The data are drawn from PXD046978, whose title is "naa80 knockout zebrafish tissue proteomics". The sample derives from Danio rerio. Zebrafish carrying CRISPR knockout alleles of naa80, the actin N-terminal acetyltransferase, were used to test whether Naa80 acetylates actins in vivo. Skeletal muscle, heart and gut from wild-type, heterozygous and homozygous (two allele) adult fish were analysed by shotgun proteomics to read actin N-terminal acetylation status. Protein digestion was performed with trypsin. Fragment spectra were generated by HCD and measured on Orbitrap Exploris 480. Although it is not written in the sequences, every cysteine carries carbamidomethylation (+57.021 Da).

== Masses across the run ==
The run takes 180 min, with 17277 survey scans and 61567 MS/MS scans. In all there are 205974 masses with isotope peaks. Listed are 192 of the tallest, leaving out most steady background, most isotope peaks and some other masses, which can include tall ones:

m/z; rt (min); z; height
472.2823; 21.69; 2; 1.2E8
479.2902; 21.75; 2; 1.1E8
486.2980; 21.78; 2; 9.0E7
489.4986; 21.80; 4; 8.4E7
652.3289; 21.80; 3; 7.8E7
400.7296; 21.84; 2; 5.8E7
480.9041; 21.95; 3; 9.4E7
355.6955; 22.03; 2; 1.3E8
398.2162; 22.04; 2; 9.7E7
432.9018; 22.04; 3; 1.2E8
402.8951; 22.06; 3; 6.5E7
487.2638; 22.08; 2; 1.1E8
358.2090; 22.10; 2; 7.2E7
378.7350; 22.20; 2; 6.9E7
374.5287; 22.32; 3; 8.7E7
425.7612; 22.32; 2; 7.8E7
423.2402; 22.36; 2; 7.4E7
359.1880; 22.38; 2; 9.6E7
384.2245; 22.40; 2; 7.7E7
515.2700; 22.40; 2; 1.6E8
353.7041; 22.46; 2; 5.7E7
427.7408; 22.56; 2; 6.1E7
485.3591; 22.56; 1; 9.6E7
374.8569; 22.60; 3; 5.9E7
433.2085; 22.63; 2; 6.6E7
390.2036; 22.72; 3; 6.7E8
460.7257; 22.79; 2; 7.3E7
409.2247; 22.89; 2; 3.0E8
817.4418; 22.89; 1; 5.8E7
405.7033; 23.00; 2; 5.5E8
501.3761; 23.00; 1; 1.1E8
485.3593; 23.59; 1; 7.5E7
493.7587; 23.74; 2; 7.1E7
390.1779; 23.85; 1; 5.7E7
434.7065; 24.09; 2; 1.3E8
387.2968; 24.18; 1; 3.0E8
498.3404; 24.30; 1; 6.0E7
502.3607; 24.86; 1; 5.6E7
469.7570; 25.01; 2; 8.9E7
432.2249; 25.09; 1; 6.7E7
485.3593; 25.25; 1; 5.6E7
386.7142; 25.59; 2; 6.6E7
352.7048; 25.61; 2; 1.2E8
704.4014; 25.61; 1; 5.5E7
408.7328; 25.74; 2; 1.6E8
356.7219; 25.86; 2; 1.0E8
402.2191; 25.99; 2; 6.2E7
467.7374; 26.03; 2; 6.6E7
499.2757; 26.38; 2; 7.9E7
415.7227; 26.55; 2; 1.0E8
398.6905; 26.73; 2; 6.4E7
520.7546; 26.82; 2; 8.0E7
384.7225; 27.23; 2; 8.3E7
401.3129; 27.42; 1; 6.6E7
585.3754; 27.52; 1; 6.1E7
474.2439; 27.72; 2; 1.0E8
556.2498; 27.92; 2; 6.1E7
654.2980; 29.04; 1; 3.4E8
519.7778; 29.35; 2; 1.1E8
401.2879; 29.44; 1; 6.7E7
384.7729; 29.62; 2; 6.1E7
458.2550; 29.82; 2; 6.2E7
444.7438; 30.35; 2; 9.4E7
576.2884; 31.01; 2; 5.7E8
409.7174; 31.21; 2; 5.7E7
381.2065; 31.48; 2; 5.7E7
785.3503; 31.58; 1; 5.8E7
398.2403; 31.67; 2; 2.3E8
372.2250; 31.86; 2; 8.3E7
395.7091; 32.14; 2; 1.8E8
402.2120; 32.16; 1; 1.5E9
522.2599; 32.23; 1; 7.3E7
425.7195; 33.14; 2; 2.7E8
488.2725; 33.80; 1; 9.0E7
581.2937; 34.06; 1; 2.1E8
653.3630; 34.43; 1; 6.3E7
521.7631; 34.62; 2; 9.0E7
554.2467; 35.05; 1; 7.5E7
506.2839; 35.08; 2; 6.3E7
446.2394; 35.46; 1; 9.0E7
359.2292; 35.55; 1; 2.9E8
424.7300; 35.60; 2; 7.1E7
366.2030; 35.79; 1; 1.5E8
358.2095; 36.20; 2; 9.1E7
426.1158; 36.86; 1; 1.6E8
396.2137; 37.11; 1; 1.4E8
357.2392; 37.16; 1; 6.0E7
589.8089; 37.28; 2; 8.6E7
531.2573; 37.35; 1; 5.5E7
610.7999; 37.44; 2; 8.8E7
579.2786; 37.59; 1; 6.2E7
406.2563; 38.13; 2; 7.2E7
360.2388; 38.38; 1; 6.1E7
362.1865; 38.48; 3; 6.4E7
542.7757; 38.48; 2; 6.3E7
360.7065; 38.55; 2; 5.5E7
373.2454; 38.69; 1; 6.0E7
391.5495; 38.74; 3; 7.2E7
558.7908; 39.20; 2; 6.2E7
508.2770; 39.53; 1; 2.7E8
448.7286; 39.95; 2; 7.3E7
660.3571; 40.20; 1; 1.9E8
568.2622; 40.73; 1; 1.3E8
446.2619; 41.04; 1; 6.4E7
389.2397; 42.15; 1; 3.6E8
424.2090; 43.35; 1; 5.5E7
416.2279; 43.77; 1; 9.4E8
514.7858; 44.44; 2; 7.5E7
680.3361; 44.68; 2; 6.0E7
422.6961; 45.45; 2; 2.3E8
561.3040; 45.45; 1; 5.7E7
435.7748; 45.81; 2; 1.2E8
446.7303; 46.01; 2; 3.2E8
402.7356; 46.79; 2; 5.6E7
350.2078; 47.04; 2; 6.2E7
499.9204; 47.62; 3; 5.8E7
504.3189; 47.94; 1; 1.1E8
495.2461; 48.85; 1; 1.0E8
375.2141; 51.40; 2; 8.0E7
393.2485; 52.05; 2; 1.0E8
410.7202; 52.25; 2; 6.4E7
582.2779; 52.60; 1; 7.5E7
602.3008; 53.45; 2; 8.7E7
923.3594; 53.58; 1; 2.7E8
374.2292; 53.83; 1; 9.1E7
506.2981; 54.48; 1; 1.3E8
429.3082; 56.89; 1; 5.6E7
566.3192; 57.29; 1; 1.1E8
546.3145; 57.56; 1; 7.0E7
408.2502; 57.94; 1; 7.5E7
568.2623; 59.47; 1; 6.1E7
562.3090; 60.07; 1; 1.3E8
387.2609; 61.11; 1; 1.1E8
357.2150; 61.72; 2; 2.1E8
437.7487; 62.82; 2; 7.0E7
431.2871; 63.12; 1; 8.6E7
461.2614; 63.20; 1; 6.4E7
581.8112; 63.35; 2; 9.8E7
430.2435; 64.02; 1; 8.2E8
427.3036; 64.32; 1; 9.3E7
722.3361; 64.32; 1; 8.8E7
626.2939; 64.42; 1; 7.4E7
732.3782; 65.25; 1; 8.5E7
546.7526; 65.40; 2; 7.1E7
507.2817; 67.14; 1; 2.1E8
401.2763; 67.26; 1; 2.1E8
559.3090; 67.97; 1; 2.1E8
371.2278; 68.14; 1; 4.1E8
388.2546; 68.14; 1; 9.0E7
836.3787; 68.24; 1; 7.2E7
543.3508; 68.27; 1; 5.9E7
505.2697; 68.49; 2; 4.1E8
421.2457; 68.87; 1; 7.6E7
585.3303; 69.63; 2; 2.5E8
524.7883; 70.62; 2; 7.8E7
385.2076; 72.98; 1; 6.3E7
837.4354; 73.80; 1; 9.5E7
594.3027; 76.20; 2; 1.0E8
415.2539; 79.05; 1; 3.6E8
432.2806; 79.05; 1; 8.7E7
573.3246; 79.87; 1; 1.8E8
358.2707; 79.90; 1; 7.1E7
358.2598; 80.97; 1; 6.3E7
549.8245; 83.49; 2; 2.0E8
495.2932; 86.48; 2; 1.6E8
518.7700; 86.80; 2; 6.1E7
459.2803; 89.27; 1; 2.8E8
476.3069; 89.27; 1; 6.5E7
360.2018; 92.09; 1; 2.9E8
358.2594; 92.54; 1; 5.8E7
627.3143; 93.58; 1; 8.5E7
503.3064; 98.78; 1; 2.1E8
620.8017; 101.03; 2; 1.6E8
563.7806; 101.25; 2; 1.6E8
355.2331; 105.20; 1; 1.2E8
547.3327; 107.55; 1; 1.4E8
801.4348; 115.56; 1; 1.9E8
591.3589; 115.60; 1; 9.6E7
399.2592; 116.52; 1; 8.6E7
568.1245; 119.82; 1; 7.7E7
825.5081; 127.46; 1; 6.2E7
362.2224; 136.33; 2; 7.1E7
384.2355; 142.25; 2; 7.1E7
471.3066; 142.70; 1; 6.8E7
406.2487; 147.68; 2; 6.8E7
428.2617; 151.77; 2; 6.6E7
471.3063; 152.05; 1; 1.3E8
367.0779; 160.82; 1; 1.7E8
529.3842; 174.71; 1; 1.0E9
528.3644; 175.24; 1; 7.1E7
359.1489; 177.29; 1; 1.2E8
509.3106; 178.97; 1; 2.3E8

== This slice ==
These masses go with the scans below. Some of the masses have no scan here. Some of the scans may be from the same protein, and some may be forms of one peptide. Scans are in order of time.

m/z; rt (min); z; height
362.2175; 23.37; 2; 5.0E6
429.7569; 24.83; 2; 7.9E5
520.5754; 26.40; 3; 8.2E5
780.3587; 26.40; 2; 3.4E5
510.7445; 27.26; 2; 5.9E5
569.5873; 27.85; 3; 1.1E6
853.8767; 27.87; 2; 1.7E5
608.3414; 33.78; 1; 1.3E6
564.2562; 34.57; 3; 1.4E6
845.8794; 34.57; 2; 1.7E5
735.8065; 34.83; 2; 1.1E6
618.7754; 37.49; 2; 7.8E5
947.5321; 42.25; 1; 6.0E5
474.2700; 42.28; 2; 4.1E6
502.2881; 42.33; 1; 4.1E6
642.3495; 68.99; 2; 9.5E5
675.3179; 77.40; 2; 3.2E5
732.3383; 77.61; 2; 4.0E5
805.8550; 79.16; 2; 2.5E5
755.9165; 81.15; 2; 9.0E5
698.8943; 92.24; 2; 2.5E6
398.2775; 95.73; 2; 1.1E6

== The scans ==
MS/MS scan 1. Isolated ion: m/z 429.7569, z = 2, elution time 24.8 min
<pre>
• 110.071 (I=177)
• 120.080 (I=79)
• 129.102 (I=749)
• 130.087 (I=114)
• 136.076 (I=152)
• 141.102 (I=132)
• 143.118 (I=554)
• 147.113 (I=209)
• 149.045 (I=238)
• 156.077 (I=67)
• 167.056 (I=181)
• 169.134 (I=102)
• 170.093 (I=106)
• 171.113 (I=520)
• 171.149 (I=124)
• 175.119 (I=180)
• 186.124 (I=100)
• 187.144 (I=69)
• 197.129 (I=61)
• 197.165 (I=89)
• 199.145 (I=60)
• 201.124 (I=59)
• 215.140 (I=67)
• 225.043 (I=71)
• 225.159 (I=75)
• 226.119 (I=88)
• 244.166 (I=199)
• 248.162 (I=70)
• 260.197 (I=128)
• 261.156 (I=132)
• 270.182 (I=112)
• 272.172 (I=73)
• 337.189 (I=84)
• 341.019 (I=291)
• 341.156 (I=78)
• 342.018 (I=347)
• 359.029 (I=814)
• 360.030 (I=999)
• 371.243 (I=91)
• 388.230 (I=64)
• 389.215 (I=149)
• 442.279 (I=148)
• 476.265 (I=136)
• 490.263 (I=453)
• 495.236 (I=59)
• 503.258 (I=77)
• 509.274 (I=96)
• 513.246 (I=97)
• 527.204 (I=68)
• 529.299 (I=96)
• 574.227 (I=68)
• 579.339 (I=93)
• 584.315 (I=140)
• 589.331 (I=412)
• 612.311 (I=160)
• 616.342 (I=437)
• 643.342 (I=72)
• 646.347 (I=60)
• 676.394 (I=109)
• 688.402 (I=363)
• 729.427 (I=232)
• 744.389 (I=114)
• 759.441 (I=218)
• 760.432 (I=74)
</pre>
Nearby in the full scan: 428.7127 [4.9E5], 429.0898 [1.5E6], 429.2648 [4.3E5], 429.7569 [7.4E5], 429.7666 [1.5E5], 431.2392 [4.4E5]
Peak annotations: 147.113 y1 | 261.156 y2 | 389.215 y4 | 490.263 y5 | 589.331 y6 | 688.402 y7 | 759.441 y8 | 171.113 b2 | 270.182 b3 | 129.102 y1-H2O | 130.087 y1-NH3 | 143.118 a2
Match: VAVVTGANK (high, 99%)
Source protein: carbonyl reductase (NADPH) (cbr1l, A0A8N7UZW2)
Likely co-fragmented peptide: GRDPSVPHAPVR (3+, m/z 429.90): 175.119 y1 | 371.243 y3 | 442.279 y4 | 513.246 b5 | 579.339 y5 | 612.311 b6 | 676.394 y6

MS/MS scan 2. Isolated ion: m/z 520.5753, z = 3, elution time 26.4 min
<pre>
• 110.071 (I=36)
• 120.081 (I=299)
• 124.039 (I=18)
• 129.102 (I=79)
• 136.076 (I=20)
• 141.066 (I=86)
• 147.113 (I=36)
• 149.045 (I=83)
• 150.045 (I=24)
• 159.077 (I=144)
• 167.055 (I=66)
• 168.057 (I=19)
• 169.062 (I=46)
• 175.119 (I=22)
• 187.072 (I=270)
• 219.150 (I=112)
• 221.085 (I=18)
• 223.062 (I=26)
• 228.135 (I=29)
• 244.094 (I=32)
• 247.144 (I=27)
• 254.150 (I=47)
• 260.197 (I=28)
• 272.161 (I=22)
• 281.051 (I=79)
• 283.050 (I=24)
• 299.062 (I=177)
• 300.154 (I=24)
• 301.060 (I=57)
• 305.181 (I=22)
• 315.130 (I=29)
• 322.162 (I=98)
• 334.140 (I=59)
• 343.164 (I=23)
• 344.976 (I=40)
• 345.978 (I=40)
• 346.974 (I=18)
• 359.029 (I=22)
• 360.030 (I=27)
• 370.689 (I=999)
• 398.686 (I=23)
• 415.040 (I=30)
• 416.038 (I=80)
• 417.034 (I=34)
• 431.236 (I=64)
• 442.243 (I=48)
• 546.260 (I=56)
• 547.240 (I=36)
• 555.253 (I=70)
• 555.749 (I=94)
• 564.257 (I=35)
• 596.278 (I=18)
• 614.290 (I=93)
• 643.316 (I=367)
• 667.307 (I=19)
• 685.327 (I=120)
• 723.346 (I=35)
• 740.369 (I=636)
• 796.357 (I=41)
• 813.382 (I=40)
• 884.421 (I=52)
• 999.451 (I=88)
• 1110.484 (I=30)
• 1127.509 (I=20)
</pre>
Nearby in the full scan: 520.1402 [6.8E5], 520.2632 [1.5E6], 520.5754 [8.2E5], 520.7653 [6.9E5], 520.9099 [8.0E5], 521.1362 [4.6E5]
Peak annotations: 147.113 y1 | 305.181 y3 | 442.243 y4 | 614.290 y6 | 685.327 y7 | 343.164 y7 2+ | 813.382 y8 | 884.421 y9 | 999.451 y10 | 1127.509 y11 | 564.257 y11 2+ | 187.072 b2 | 334.140 b3 | 129.102 y1-H2O | 596.278 y6-H2O | 796.357 y8-NH3 | 398.686 y8-NH3 2+ | 1110.484 y11-NH3 | 555.253 y11-H2O 2+ | 555.749 y11-NH3 2+ | 169.062 b2-H2O | 159.077 a2 | 244.094 int. AGD | 315.130 int. QDA | 110.071 H immonium | 120.081 F immonium
Match: GEFVQDAQAGDHSAK (high, 99%)
Source protein: carbonyl reductase (NADPH) (cbr1l, A0A8N7UZW2)

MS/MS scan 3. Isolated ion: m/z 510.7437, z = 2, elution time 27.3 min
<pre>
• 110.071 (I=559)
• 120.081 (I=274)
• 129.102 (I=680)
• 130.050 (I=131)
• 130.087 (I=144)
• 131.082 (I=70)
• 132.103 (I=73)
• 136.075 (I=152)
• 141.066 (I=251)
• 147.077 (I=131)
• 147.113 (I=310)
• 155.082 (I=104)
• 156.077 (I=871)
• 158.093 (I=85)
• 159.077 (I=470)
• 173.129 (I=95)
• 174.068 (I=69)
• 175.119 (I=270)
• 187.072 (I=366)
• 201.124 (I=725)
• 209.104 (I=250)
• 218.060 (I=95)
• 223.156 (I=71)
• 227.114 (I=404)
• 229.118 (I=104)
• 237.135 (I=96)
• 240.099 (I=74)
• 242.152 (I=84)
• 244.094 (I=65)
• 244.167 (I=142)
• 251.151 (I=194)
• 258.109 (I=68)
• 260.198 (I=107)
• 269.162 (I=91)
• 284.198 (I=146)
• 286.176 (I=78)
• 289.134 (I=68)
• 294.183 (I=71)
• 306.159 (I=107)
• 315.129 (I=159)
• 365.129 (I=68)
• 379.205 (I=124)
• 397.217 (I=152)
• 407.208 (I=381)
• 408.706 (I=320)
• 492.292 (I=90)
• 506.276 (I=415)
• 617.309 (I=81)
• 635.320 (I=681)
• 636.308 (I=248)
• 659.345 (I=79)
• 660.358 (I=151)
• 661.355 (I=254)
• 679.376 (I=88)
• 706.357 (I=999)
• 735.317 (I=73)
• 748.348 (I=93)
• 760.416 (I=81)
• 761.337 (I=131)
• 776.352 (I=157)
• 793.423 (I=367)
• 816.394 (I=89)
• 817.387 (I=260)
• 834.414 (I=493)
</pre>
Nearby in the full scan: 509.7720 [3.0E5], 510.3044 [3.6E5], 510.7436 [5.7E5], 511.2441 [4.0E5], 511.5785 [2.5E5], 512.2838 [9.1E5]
Peak annotations: 175.119 y1 | 306.159 y2 | 407.208 y3 | 506.276 y4 | 635.320 y5 | 706.357 y6 | 834.414 y7 | 187.072 b2 | 315.129 b3 | 158.093 y1-NH3 | 289.134 y2-NH3 | 617.309 y5-H2O | 817.387 y7-NH3 | 408.706 y7-H2O 2+ | 159.077 a2
Match: GEQAEVTMR (high, 99%)
Source protein: carbonyl reductase (NADPH) (cbr1l, A0A8N7UZW2)

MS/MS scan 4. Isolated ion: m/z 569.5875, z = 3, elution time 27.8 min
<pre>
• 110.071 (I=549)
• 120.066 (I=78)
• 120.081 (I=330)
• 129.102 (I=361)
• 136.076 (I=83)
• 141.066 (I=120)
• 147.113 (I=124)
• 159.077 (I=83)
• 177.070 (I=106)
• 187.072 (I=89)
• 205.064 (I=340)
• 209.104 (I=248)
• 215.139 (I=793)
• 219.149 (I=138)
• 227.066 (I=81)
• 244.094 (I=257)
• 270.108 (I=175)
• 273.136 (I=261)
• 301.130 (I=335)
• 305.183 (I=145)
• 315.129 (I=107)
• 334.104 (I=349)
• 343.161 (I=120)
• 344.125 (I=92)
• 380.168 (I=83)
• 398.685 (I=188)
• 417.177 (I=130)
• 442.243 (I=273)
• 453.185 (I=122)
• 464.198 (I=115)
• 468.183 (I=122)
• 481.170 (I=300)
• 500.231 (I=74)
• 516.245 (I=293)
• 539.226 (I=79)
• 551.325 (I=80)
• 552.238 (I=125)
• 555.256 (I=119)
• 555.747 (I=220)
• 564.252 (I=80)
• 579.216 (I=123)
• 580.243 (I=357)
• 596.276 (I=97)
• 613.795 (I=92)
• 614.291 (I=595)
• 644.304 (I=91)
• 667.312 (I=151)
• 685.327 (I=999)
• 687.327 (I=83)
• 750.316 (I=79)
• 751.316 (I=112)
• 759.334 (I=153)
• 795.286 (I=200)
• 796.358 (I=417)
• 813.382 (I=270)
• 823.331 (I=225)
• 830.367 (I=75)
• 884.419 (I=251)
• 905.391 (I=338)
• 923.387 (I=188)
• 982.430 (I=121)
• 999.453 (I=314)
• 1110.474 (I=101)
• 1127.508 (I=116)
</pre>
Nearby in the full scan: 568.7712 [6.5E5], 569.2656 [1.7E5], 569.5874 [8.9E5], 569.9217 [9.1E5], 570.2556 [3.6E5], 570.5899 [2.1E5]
Against scan 2, this peptide measures about 147.04 Da heavier. The peaks in common include scan 2's y6, y7, y7 2+, y8, y9, y10, y11 and y11 2+. Shifted by that mass: that scan's b2 to 334.104 (b3 here), b3 to 481.170 (b4 here).
Peak annotations: 147.113 y1 | 305.183 y3 | 442.243 y4 | 614.291 y6 | 685.327 y7 | 343.161 y7 2+ | 813.382 y8 | 884.419 y9 | 999.453 y10 | 500.231 y10 2+ | 1127.508 y11 | 564.252 y11 2+ | 613.795 y12 2+ | 687.327 y13 2+ | 205.064 b2 | 334.104 b3 | 481.170 b4 | 580.243 b5 | 823.331 b7 | 129.102 y1-H2O | 596.276 y6-H2O | 667.312 y7-H2O | 796.358 y8-NH3 | 398.685 y8-NH3 2+ | 982.430 y10-NH3 | 1110.474 y11-NH3 | 555.256 y11-H2O 2+ | 555.747 y11-NH3 2+ | 141.066 b2-CH4SO | 270.108 b3-CH4SO | 417.177 b4-CH4SO | 516.245 b5-CH4SO | 644.304 b6-CH4SO | 759.334 b7-CH4SO | 830.367 b8-CH4SO | 177.070 a2 | 159.077 int. SA | 187.072 int. GE | 244.094 int. QD | 315.129 int. QDA | 110.071 H immonium | 120.081 F immonium
Match: M[Oxidation]GEFVQDAQAGDHSAK (high, 99%)
Source protein: carbonyl reductase (NADPH) (cbr1l, A0A8N7UZW2)

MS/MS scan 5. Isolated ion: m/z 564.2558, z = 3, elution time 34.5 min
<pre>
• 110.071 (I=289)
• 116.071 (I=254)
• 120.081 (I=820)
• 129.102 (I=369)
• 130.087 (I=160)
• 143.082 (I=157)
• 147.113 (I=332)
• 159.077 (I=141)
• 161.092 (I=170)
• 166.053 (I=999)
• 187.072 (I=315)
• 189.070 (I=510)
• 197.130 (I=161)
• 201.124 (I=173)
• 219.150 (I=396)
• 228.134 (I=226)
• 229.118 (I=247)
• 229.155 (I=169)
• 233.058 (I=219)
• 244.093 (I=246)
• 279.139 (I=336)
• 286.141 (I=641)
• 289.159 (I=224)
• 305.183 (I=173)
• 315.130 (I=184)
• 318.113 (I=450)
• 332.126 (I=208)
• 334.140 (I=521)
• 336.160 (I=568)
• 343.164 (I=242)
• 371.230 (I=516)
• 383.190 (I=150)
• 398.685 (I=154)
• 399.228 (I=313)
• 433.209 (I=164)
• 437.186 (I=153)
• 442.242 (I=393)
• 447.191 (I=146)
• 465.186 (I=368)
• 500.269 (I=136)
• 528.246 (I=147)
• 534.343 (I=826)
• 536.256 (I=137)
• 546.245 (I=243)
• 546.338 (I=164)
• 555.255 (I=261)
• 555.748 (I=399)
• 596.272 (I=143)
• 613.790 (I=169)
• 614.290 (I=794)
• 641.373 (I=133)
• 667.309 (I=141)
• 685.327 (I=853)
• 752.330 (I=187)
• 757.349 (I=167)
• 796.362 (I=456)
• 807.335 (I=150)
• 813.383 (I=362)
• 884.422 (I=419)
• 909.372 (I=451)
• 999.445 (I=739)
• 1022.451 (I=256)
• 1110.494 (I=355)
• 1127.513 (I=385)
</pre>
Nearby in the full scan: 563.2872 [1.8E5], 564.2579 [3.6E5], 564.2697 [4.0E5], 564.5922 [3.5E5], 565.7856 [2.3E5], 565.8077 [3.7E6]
Against scan 4, this peptide measures about 16.00 Da lighter. The peaks in common include that scan's y6, y7, y7 2+, y8, y9, y10, y11 and y12 2+. Shifted by that mass: that scan's b2 to 189.070, b3 to 318.113, b4 to 465.186, b7 to 807.335.
Peak annotations: 147.113 y1 | 305.183 y3 | 442.242 y4 | 279.139 y5 2+ | 614.290 y6 | 685.327 y7 | 343.164 y7 2+ | 813.383 y8 | 884.422 y9 | 999.445 y10 | 1127.513 y11 | 613.790 y12 2+ | 189.070 b2 | 318.113 b3 | 465.186 b4 | 807.335 b7 | 129.102 y1-H2O | 130.087 y1-NH3 | 201.124 y2-NH3 | 596.272 y6-H2O | 667.309 y7-H2O | 796.362 y8-NH3 | 398.685 y8-NH3 2+ | 1110.494 y11-NH3 | 555.255 y11-H2O 2+ | 555.748 y11-NH3 2+ | 546.245 b5-H2O | 437.186 a4 | 159.077 int. SA | 187.072 int. GE | 228.134 int. VQ | 244.093 int. QD | 315.130 int. QDA | 334.140 int. GEF | 433.209 int. GEFV | 110.071 H immonium | 120.081 F immonium
Match: MGEFVQDAQAGDHSAK (high, 99%)
Source protein: carbonyl reductase (NADPH) (cbr1l, A0A8N7UZW2)

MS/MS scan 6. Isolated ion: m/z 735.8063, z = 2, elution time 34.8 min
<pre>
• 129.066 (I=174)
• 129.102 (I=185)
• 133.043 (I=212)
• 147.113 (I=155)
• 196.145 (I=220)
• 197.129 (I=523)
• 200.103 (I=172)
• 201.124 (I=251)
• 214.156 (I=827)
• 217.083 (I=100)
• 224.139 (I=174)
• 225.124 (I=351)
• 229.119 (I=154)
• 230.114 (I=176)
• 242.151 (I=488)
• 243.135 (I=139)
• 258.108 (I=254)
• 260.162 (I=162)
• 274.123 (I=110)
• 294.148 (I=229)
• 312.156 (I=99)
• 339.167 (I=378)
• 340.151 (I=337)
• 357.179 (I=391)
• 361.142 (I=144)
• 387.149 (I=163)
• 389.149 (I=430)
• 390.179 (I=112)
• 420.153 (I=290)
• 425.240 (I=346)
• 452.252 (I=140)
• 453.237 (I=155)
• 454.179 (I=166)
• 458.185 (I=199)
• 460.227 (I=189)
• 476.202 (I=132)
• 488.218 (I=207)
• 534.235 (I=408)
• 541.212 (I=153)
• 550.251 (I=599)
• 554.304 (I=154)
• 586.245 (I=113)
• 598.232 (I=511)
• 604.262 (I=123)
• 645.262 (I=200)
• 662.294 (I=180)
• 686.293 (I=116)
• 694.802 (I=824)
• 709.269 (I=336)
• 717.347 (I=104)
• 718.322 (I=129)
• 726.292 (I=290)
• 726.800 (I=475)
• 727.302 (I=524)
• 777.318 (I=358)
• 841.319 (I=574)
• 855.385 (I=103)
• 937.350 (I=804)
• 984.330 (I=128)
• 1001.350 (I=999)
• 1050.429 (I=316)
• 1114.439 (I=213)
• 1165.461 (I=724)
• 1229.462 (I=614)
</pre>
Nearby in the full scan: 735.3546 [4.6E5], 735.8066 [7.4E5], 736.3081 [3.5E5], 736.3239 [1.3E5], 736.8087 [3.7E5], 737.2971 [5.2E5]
Peak annotations: 147.113 y1 | 294.148 y2 | 454.179 y3 | 541.212 y4 | 598.232 y5 | 726.292 y6 | 841.319 y7 | 1001.350 y8 | 1114.439 y9 | 1229.462 y10 | 242.151 b2 | 357.179 b3 | 129.102 y1-H2O | 390.179 y3-CH4SO | 534.235 y5-CH4SO | 662.294 y6-CH4SO | 709.269 y6-NH3 | 777.318 y7-CH4SO | 937.350 y8-CH4SO | 984.330 y8-NH3 | 1050.429 y9-CH4SO | 1165.461 y10-CH4SO | 224.139 b2-H2O | 225.124 b2-NH3 | 339.167 b3-H2O | 340.151 b3-NH3 | 452.252 b4-H2O | 453.237 b4-NH3 | 214.156 a2 | 726.800 precursor-H2O 2+ | 201.124 int. LD-CO | 229.119 int. LD | 274.123 int. IC | 389.149 int. DIC | 133.043 C(cam) immonium | 727.302 precursor-H2O 2+ M+1
Match: QLDICDQGSCM[Oxidation]K (high, 99%)
Source protein: carbonyl reductase (NADPH) (cbr1l, A0A8N7UZW2)

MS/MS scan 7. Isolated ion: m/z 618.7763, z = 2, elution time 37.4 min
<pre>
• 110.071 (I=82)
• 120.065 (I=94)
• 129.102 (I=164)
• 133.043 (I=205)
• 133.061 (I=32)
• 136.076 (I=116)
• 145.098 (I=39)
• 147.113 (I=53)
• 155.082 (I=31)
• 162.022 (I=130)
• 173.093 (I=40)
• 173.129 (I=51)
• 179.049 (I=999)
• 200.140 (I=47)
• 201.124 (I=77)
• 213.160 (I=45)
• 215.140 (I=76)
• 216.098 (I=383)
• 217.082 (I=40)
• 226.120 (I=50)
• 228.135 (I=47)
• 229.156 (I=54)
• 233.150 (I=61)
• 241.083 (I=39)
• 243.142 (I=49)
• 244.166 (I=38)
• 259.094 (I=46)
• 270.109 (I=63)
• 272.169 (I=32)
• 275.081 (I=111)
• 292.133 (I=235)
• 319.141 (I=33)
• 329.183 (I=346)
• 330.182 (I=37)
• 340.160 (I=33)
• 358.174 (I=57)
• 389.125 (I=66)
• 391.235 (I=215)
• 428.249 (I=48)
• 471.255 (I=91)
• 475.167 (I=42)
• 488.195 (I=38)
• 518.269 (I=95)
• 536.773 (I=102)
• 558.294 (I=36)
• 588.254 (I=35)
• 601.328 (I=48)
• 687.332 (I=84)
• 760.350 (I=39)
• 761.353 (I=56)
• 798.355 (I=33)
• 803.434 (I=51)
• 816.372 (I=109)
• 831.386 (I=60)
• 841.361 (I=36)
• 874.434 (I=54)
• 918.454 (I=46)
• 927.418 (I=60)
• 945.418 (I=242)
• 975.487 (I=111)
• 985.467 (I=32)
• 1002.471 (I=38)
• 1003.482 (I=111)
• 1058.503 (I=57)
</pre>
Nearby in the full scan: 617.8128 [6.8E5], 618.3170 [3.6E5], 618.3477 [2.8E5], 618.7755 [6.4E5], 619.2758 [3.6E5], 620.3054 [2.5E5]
Peak annotations: 179.049 y1 | 292.133 y2 | 243.142 b2 | 358.174 b3 | 471.255 b4 | 558.294 b5 | 687.332 b6 | 816.372 b7 | 945.418 b8 | 1058.503 b9 | 226.120 b2-NH3 | 340.160 b3-H2O | 798.355 b7-H2O | 927.418 b8-H2O | 330.182 a3 | 475.167 int. SEEE | 133.043 C(cam) immonium
Match: NKDLSEEELC (high, 99%)
Source protein: carbonyl reductase (NADPH) (cbr1l, A0A8N7UZW2)

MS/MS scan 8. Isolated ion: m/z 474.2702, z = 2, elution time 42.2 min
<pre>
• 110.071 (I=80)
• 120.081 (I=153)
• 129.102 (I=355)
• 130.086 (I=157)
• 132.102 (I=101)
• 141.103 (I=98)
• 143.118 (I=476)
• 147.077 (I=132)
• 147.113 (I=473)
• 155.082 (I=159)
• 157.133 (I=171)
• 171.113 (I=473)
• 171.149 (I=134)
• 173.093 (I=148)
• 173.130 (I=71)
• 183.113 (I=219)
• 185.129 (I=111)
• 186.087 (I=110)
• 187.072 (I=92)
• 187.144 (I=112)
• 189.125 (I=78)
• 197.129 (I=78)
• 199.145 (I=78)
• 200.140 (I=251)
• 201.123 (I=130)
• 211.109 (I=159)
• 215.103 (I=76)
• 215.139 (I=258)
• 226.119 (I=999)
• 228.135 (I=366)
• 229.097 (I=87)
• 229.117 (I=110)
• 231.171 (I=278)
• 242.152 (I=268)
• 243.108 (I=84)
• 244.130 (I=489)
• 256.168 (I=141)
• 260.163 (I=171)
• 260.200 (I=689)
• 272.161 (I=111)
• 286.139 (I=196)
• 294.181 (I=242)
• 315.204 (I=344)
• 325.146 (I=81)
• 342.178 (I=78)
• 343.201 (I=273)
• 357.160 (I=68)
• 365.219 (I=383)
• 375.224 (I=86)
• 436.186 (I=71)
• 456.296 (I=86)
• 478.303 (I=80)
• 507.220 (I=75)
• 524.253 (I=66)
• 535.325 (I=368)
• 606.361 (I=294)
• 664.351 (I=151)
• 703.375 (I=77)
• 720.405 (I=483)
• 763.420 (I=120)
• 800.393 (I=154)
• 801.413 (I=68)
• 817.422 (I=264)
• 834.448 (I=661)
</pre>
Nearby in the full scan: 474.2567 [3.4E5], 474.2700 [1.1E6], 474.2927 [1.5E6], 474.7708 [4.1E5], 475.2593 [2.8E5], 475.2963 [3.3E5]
Peak annotations: 147.113 y1 | 294.181 y2 | 365.219 y3 | 478.303 y4 | 535.325 y5 | 606.361 y6 | 720.405 y7 | 834.448 y8 | 228.135 b2 | 342.178 b3 | 129.102 y1-H2O | 130.086 y1-NH3 | 703.375 y7-NH3 | 817.422 y8-NH3 | 211.109 b2-NH3 | 200.140 a2 | 242.152 int. AGI | 243.108 int. NAG | 120.081 F immonium
Match: INNAGIAFK (high, 99%)
Source protein: carbonyl reductase (NADPH) (cbr1l, A0A8N7UZW2)

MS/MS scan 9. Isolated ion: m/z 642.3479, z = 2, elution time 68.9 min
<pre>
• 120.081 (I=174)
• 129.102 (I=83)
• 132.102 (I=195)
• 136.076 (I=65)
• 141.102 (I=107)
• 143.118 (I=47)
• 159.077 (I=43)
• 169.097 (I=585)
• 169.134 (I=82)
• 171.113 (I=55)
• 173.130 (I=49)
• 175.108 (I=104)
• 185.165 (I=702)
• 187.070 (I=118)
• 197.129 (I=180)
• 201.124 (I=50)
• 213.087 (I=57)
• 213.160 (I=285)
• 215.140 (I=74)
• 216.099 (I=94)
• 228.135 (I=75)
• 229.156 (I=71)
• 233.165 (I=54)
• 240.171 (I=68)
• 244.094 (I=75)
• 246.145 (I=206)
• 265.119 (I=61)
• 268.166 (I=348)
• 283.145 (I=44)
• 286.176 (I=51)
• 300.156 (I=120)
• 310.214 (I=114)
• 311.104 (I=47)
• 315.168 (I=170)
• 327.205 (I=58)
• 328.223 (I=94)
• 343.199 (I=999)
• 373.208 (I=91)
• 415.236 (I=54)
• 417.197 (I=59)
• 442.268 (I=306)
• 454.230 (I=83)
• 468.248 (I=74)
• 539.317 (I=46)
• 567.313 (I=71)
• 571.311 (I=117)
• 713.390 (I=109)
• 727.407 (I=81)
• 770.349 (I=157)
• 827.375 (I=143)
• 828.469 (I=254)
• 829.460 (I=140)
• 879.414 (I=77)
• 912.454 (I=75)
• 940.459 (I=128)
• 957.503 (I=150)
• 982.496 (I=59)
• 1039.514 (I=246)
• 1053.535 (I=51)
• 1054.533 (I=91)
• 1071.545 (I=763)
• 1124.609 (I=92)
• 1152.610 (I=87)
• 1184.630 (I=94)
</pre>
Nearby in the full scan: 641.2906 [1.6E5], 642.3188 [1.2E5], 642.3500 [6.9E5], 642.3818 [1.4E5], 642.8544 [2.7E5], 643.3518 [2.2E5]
Peak annotations: 132.102 y1 | 571.311 y6 | 727.407 y7 | 828.469 y8 | 957.503 y9 | 1071.545 y10 | 1184.630 y11 | 213.160 b2 | 327.205 b3 | 713.390 b6 | 982.496 b9 | 1039.514 b10 | 1152.610 b11 | 1053.535 y10-H2O | 1054.533 y10-NH3 | 185.165 a2 | 1124.609 a11
Match: VLNETRPGDGIL (fairly high, 90%)
Source protein: carbonyl reductase (NADPH) (cbr1l, A0A8N7UZW2)

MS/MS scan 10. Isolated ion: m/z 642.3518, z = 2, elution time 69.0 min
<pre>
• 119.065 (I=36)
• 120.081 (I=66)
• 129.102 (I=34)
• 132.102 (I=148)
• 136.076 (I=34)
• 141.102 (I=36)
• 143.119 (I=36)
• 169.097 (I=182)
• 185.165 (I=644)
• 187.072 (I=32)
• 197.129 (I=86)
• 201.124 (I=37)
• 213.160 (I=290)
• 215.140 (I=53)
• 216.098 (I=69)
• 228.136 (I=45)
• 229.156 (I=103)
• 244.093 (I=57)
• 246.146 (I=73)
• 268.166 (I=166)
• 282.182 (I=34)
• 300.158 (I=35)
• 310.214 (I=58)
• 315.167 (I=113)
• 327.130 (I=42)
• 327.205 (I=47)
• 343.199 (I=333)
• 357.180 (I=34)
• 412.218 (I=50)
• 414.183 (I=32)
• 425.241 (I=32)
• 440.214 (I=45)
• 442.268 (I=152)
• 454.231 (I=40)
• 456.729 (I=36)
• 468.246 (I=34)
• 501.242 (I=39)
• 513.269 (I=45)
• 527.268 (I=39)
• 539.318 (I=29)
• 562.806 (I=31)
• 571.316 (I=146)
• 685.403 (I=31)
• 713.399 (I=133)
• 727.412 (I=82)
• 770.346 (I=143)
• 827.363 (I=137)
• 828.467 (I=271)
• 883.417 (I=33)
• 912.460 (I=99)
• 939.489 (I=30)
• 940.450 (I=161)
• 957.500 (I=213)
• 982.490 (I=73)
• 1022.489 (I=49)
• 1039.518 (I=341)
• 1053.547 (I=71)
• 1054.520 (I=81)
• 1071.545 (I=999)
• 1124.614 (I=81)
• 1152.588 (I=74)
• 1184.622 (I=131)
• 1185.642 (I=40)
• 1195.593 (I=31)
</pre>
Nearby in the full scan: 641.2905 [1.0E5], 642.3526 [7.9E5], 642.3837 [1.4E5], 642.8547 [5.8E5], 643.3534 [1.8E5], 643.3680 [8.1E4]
Same precursor as scan 9 and at about the same time. The peaks in common include that scan's b11, y1, y6, y7, y8, y9, y10 and y11.
Peak annotations: 132.102 y1 | 571.316 y6 | 727.412 y7 | 828.467 y8 | 957.500 y9 | 1071.545 y10 | 1184.622 y11 | 213.160 b2 | 327.205 b3 | 713.399 b6 | 982.490 b9 | 1039.518 b10 | 1152.588 b11 | 939.489 y9-H2O | 1053.547 y10-H2O | 1054.520 y10-NH3 | 527.268 y10-H2O 2+ | 425.241 b8-H2O 2+ | 1022.489 b10-NH3 | 185.165 a2 | 685.403 a6 | 1124.614 a11 | 216.098 int. NE-CO | 228.136 int. LN | 244.093 int. NE | 327.130 int. PGDG | 357.180 int. LNE | 440.214 int. PGDGI | 501.242 int. NETR
Match: VLNETRPGDGIL (high, 99%)
Source protein: carbonyl reductase (NADPH) (cbr1l, A0A8N7UZW2)

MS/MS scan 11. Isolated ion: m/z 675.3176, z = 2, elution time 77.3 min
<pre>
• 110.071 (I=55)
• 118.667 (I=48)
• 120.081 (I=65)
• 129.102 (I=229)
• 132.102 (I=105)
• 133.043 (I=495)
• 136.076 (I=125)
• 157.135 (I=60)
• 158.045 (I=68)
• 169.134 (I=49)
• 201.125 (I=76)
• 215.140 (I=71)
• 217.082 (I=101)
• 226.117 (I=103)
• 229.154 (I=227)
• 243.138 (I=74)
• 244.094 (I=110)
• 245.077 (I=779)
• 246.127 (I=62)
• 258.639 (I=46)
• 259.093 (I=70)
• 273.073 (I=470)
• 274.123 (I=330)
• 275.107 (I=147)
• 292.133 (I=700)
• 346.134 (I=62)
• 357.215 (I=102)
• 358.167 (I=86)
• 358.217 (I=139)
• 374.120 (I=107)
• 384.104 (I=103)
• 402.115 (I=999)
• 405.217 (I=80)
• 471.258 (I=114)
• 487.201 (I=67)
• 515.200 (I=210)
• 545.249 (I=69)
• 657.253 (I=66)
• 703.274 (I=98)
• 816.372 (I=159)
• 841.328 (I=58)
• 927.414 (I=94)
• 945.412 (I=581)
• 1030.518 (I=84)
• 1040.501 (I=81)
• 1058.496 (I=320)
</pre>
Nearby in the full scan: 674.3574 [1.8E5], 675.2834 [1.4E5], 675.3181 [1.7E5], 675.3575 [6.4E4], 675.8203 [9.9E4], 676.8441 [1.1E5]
Compared with scan 7, the neutral mass is about 113.08 Da heavier. Shared peaks include scan 7's b3, b4, b7, b8 and b9. Moved by the same mass: that scan's y1 to 292.133 (y2 here), y2 to 405.217 (y3 here).
Peak annotations: 132.102 y1 | 292.133 y2 | 405.217 y3 | 358.167 b3 | 471.258 b4 | 816.372 b7 | 945.412 b8 | 1058.496 b9 | 274.123 y2-H2O | 226.117 b2-NH3 | 927.414 b8-H2O | 1040.501 b9-H2O | 357.215 int. KDL | 133.043 C(cam) immonium
Match: NKDLSEEELCL (high, 99%)
Source protein: carbonyl reductase (NADPH) (cbr1l, A0A8N7UZW2)

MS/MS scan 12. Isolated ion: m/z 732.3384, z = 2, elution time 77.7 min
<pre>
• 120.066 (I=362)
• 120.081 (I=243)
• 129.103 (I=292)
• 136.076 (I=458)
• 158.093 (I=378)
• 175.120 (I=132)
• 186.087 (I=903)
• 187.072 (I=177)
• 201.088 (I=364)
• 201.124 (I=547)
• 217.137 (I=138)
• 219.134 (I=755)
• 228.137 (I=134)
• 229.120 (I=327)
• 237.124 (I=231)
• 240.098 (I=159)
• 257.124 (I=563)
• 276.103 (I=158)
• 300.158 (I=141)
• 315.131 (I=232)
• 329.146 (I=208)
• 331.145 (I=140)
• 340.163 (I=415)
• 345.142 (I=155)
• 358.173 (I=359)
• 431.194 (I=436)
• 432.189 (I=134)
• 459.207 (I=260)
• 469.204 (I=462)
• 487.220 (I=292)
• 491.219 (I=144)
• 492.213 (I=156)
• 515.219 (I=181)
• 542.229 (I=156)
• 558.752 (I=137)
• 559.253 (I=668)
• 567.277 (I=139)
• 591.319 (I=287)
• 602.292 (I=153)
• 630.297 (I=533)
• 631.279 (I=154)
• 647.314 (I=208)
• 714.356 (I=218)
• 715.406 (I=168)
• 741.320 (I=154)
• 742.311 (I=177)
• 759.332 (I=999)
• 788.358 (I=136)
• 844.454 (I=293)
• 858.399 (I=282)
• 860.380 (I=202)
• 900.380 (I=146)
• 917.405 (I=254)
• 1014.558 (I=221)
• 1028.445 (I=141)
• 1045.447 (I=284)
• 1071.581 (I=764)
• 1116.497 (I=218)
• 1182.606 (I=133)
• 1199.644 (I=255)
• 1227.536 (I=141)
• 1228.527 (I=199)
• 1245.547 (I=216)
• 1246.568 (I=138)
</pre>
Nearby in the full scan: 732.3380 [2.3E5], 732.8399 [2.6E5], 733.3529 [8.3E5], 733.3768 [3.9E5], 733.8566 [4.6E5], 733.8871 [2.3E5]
Peak annotations: 120.066 y1 | 219.134 y2 | 186.087 b2 | 257.124 b3 | 358.173 b4 | 487.220 b5 | 788.358 b8 | 917.405 b9 | 1116.497 b11 | 1245.547 b12 | 201.124 y2-H2O | 240.098 b3-NH3 | 340.163 b4-H2O | 469.204 b5-H2O | 900.380 b9-NH3 | 1227.536 b12-H2O | 158.093 a2 | 300.158 int. AEV | 315.131 int. GEQ | 329.146 int. EQA | 431.194 int. EPFG | 559.253 int. PFGEQ | 120.081 F immonium
Match: NAATEPFGEQAEVT (high, 99%)
Source protein: carbonyl reductase (NADPH) (cbr1l, A0A8N7UZW2)

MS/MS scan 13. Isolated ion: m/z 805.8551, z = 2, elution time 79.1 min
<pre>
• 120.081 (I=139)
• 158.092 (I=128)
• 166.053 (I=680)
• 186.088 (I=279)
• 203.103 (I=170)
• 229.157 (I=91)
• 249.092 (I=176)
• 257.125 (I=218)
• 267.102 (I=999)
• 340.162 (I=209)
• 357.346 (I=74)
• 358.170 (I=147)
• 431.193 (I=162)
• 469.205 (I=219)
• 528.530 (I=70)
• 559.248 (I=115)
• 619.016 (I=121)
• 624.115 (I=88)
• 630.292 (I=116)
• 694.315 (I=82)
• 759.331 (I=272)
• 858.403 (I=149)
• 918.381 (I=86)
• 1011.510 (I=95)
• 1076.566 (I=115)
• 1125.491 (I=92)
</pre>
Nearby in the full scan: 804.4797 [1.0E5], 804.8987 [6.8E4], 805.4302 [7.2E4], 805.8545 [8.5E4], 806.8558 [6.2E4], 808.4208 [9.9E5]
Relative to scan 12, this peptide measures about 147.03 Da heavier. The peaks in common include that scan's b2, b3 and b4. Moved by the same mass: scan 12's y1 to 267.102 (y2 here).
Peak annotations: 166.053 y1 | 267.102 y2 | 694.315 y6 | 186.088 b2 | 257.125 b3 | 358.170 b4 | 203.103 y2-CH4SO | 249.092 y2-H2O | 340.162 b4-H2O | 469.205 b5-H2O | 158.092 a2 | 431.193 int. EPFG | 559.248 int. PFGEQ | 630.292 int. PFGEQA | 120.081 F immonium
Match: NAATEPFGEQAEVTM[Oxidation] (fairly high, 90%)
Source protein: carbonyl reductase (NADPH) (cbr1l, A0A8N7UZW2)

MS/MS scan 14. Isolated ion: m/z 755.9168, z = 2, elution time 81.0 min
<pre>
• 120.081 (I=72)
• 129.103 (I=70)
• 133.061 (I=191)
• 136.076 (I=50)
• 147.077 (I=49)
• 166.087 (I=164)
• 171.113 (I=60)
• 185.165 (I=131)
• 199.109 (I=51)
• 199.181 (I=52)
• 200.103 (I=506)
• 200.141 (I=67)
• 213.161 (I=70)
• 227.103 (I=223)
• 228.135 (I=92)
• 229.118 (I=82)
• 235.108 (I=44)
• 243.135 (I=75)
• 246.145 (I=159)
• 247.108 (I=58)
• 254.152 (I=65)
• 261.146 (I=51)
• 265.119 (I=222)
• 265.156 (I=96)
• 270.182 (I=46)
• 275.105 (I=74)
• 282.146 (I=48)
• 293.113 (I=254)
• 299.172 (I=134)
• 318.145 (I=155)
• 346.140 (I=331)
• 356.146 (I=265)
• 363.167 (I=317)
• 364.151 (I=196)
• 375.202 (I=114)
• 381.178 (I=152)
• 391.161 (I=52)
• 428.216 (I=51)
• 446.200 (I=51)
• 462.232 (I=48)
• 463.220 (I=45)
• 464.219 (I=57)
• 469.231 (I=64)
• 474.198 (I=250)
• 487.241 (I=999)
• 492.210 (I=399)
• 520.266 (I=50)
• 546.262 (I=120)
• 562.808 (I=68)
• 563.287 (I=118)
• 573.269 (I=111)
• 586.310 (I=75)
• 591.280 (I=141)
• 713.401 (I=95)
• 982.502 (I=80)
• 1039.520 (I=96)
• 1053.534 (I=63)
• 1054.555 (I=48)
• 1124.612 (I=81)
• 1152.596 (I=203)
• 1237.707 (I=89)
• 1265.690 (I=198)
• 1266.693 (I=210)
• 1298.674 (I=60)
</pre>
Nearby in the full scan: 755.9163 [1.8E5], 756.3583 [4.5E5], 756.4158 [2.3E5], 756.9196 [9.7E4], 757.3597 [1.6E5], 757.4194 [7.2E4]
Compared with scan 10, this peptide measures about 227.13 Da heavier. Recurring here: scan 10's b2, b6, b9, b10 and b11. Moved by the same mass: that scan's y10 to 1298.674 (y12 here).
Peak annotations: 133.061 y1 | 246.145 y2 | 1298.674 y12 | 213.161 b2 | 713.401 b6 | 982.502 b9 | 1039.520 b10 | 520.266 b10 2+ | 1152.596 b11 | 1265.690 b12 | 228.135 y2-H2O | 229.118 y2-NH3 | 185.165 a2 | 1124.612 a11 | 1266.693 b12 M+1
Match: VLNETRPGDGILLN (high, 99%)
Source protein: carbonyl reductase (NADPH) (cbr1l, A0A8N7UZW2)

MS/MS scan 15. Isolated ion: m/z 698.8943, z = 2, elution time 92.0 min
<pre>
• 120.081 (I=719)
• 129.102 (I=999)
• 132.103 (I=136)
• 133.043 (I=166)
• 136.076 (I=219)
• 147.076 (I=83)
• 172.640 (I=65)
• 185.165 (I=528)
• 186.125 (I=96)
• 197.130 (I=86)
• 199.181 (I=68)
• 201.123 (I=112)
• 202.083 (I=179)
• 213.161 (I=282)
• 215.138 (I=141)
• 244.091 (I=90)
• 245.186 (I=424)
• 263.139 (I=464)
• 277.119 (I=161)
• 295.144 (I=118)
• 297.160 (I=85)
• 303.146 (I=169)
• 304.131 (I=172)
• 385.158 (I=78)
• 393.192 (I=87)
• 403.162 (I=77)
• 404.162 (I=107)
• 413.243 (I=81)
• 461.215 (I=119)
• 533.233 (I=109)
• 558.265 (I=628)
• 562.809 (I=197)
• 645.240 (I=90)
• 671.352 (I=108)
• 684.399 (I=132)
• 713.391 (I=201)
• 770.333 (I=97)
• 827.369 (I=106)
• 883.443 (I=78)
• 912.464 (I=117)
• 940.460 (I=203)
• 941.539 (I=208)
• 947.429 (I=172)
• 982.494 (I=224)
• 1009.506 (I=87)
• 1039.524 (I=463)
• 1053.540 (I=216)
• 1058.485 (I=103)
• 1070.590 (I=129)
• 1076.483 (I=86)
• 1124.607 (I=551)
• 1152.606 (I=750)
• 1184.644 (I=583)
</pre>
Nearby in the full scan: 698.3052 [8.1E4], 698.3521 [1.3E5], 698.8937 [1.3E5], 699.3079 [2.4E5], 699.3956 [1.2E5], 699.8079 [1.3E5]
Compared with scan 10, the neutral mass is about 113.09 Da heavier. Shared peaks include scan 10's b2, b6, b9, b10, b11 and y1. Moved by the same mass: scan 10's y6 to 684.399 (y7 here), y8 to 941.539 (y9 here), y9 to 1070.590 (y10 here), y10 to 1184.644 (y11 here).
Peak annotations: 132.103 y1 | 245.186 y2 | 684.399 y7 | 941.539 y9 | 1070.590 y10 | 1184.644 y11 | 213.161 b2 | 713.391 b6 | 982.494 b9 | 1039.524 b10 | 1152.606 b11 | 185.165 a2 | 1124.607 a11
Match: VLNETRPGDGILL (high, 99%)
Source protein: carbonyl reductase (NADPH) (cbr1l, A0A8N7UZW2)

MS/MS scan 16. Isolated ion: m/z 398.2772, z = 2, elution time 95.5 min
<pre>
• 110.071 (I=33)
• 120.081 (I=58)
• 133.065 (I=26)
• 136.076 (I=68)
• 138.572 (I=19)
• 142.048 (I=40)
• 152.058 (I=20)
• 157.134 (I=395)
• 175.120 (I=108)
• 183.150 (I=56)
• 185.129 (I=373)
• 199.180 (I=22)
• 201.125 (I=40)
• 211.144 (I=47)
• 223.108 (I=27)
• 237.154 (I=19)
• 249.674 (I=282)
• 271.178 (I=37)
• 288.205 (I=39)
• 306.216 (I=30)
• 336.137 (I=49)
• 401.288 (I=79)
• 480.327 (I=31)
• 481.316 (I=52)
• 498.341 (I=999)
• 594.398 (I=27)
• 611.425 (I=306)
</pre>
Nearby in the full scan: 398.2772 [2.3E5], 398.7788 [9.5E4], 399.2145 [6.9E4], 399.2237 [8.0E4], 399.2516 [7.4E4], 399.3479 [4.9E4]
Peak annotations: 175.120 y1 | 288.205 y2 | 401.288 y3 | 498.341 y4 | 249.674 y4 2+ | 611.425 y5 | 306.216 y5 2+ | 185.129 b2 | 271.178 y2-NH3 | 480.327 y4-H2O | 481.316 y4-NH3 | 594.398 y5-NH3 | 157.134 a2 | 183.150 int. LP-CO | 211.144 int. LP
Match: ALLPILR (high, 99%)
Source protein: carbonyl reductase (NADPH) (cbr1l, A0A8N7UZW2)

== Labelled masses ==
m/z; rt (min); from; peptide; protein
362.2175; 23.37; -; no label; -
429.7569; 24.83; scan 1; VAVVTGANK; cbr1l
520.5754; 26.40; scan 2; GEFVQDAQAGDHSAK; cbr1l
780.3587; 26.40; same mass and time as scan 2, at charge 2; GEFVQDAQAGDHSAK; cbr1l
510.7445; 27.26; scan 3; GEQAEVTMR; cbr1l
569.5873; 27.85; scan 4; M[Oxidation]GEFVQDAQAGDHSAK; cbr1l
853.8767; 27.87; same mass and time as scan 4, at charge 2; M[Oxidation]GEFVQDAQAGDHSAK; cbr1l
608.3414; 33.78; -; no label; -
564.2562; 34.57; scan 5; MGEFVQDAQAGDHSAK; cbr1l
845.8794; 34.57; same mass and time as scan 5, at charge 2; MGEFVQDAQAGDHSAK; cbr1l
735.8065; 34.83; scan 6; QLDICDQGSCM[Oxidation]K; cbr1l
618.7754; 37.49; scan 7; NKDLSEEELC; cbr1l
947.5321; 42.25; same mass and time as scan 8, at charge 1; INNAGIAFK; cbr1l
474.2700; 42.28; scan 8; INNAGIAFK; cbr1l
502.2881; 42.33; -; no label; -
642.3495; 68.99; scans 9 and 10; VLNETRPGDGIL; cbr1l
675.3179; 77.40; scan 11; NKDLSEEELCL; cbr1l
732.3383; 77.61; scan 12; NAATEPFGEQAEVT; cbr1l
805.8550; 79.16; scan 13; NAATEPFGEQAEVTM[Oxidation]; cbr1l
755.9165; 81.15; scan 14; VLNETRPGDGILLN; cbr1l
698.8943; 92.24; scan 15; VLNETRPGDGILL; cbr1l
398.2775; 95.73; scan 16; ALLPILR; cbr1l

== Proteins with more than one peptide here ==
- Scans 1, 2, 3, 4, 5, 6, 7, 8, 9, 10, 11, 12, 13, 14, 15 and 16: 14 peptides of carbonyl reductase (NADPH) (cbr1l, A0A8N7UZW2). These scans cover residues 5-13, 61-72, 88-112, 124-130, 160-170, 172-187 and 211-224 of its 277 residues.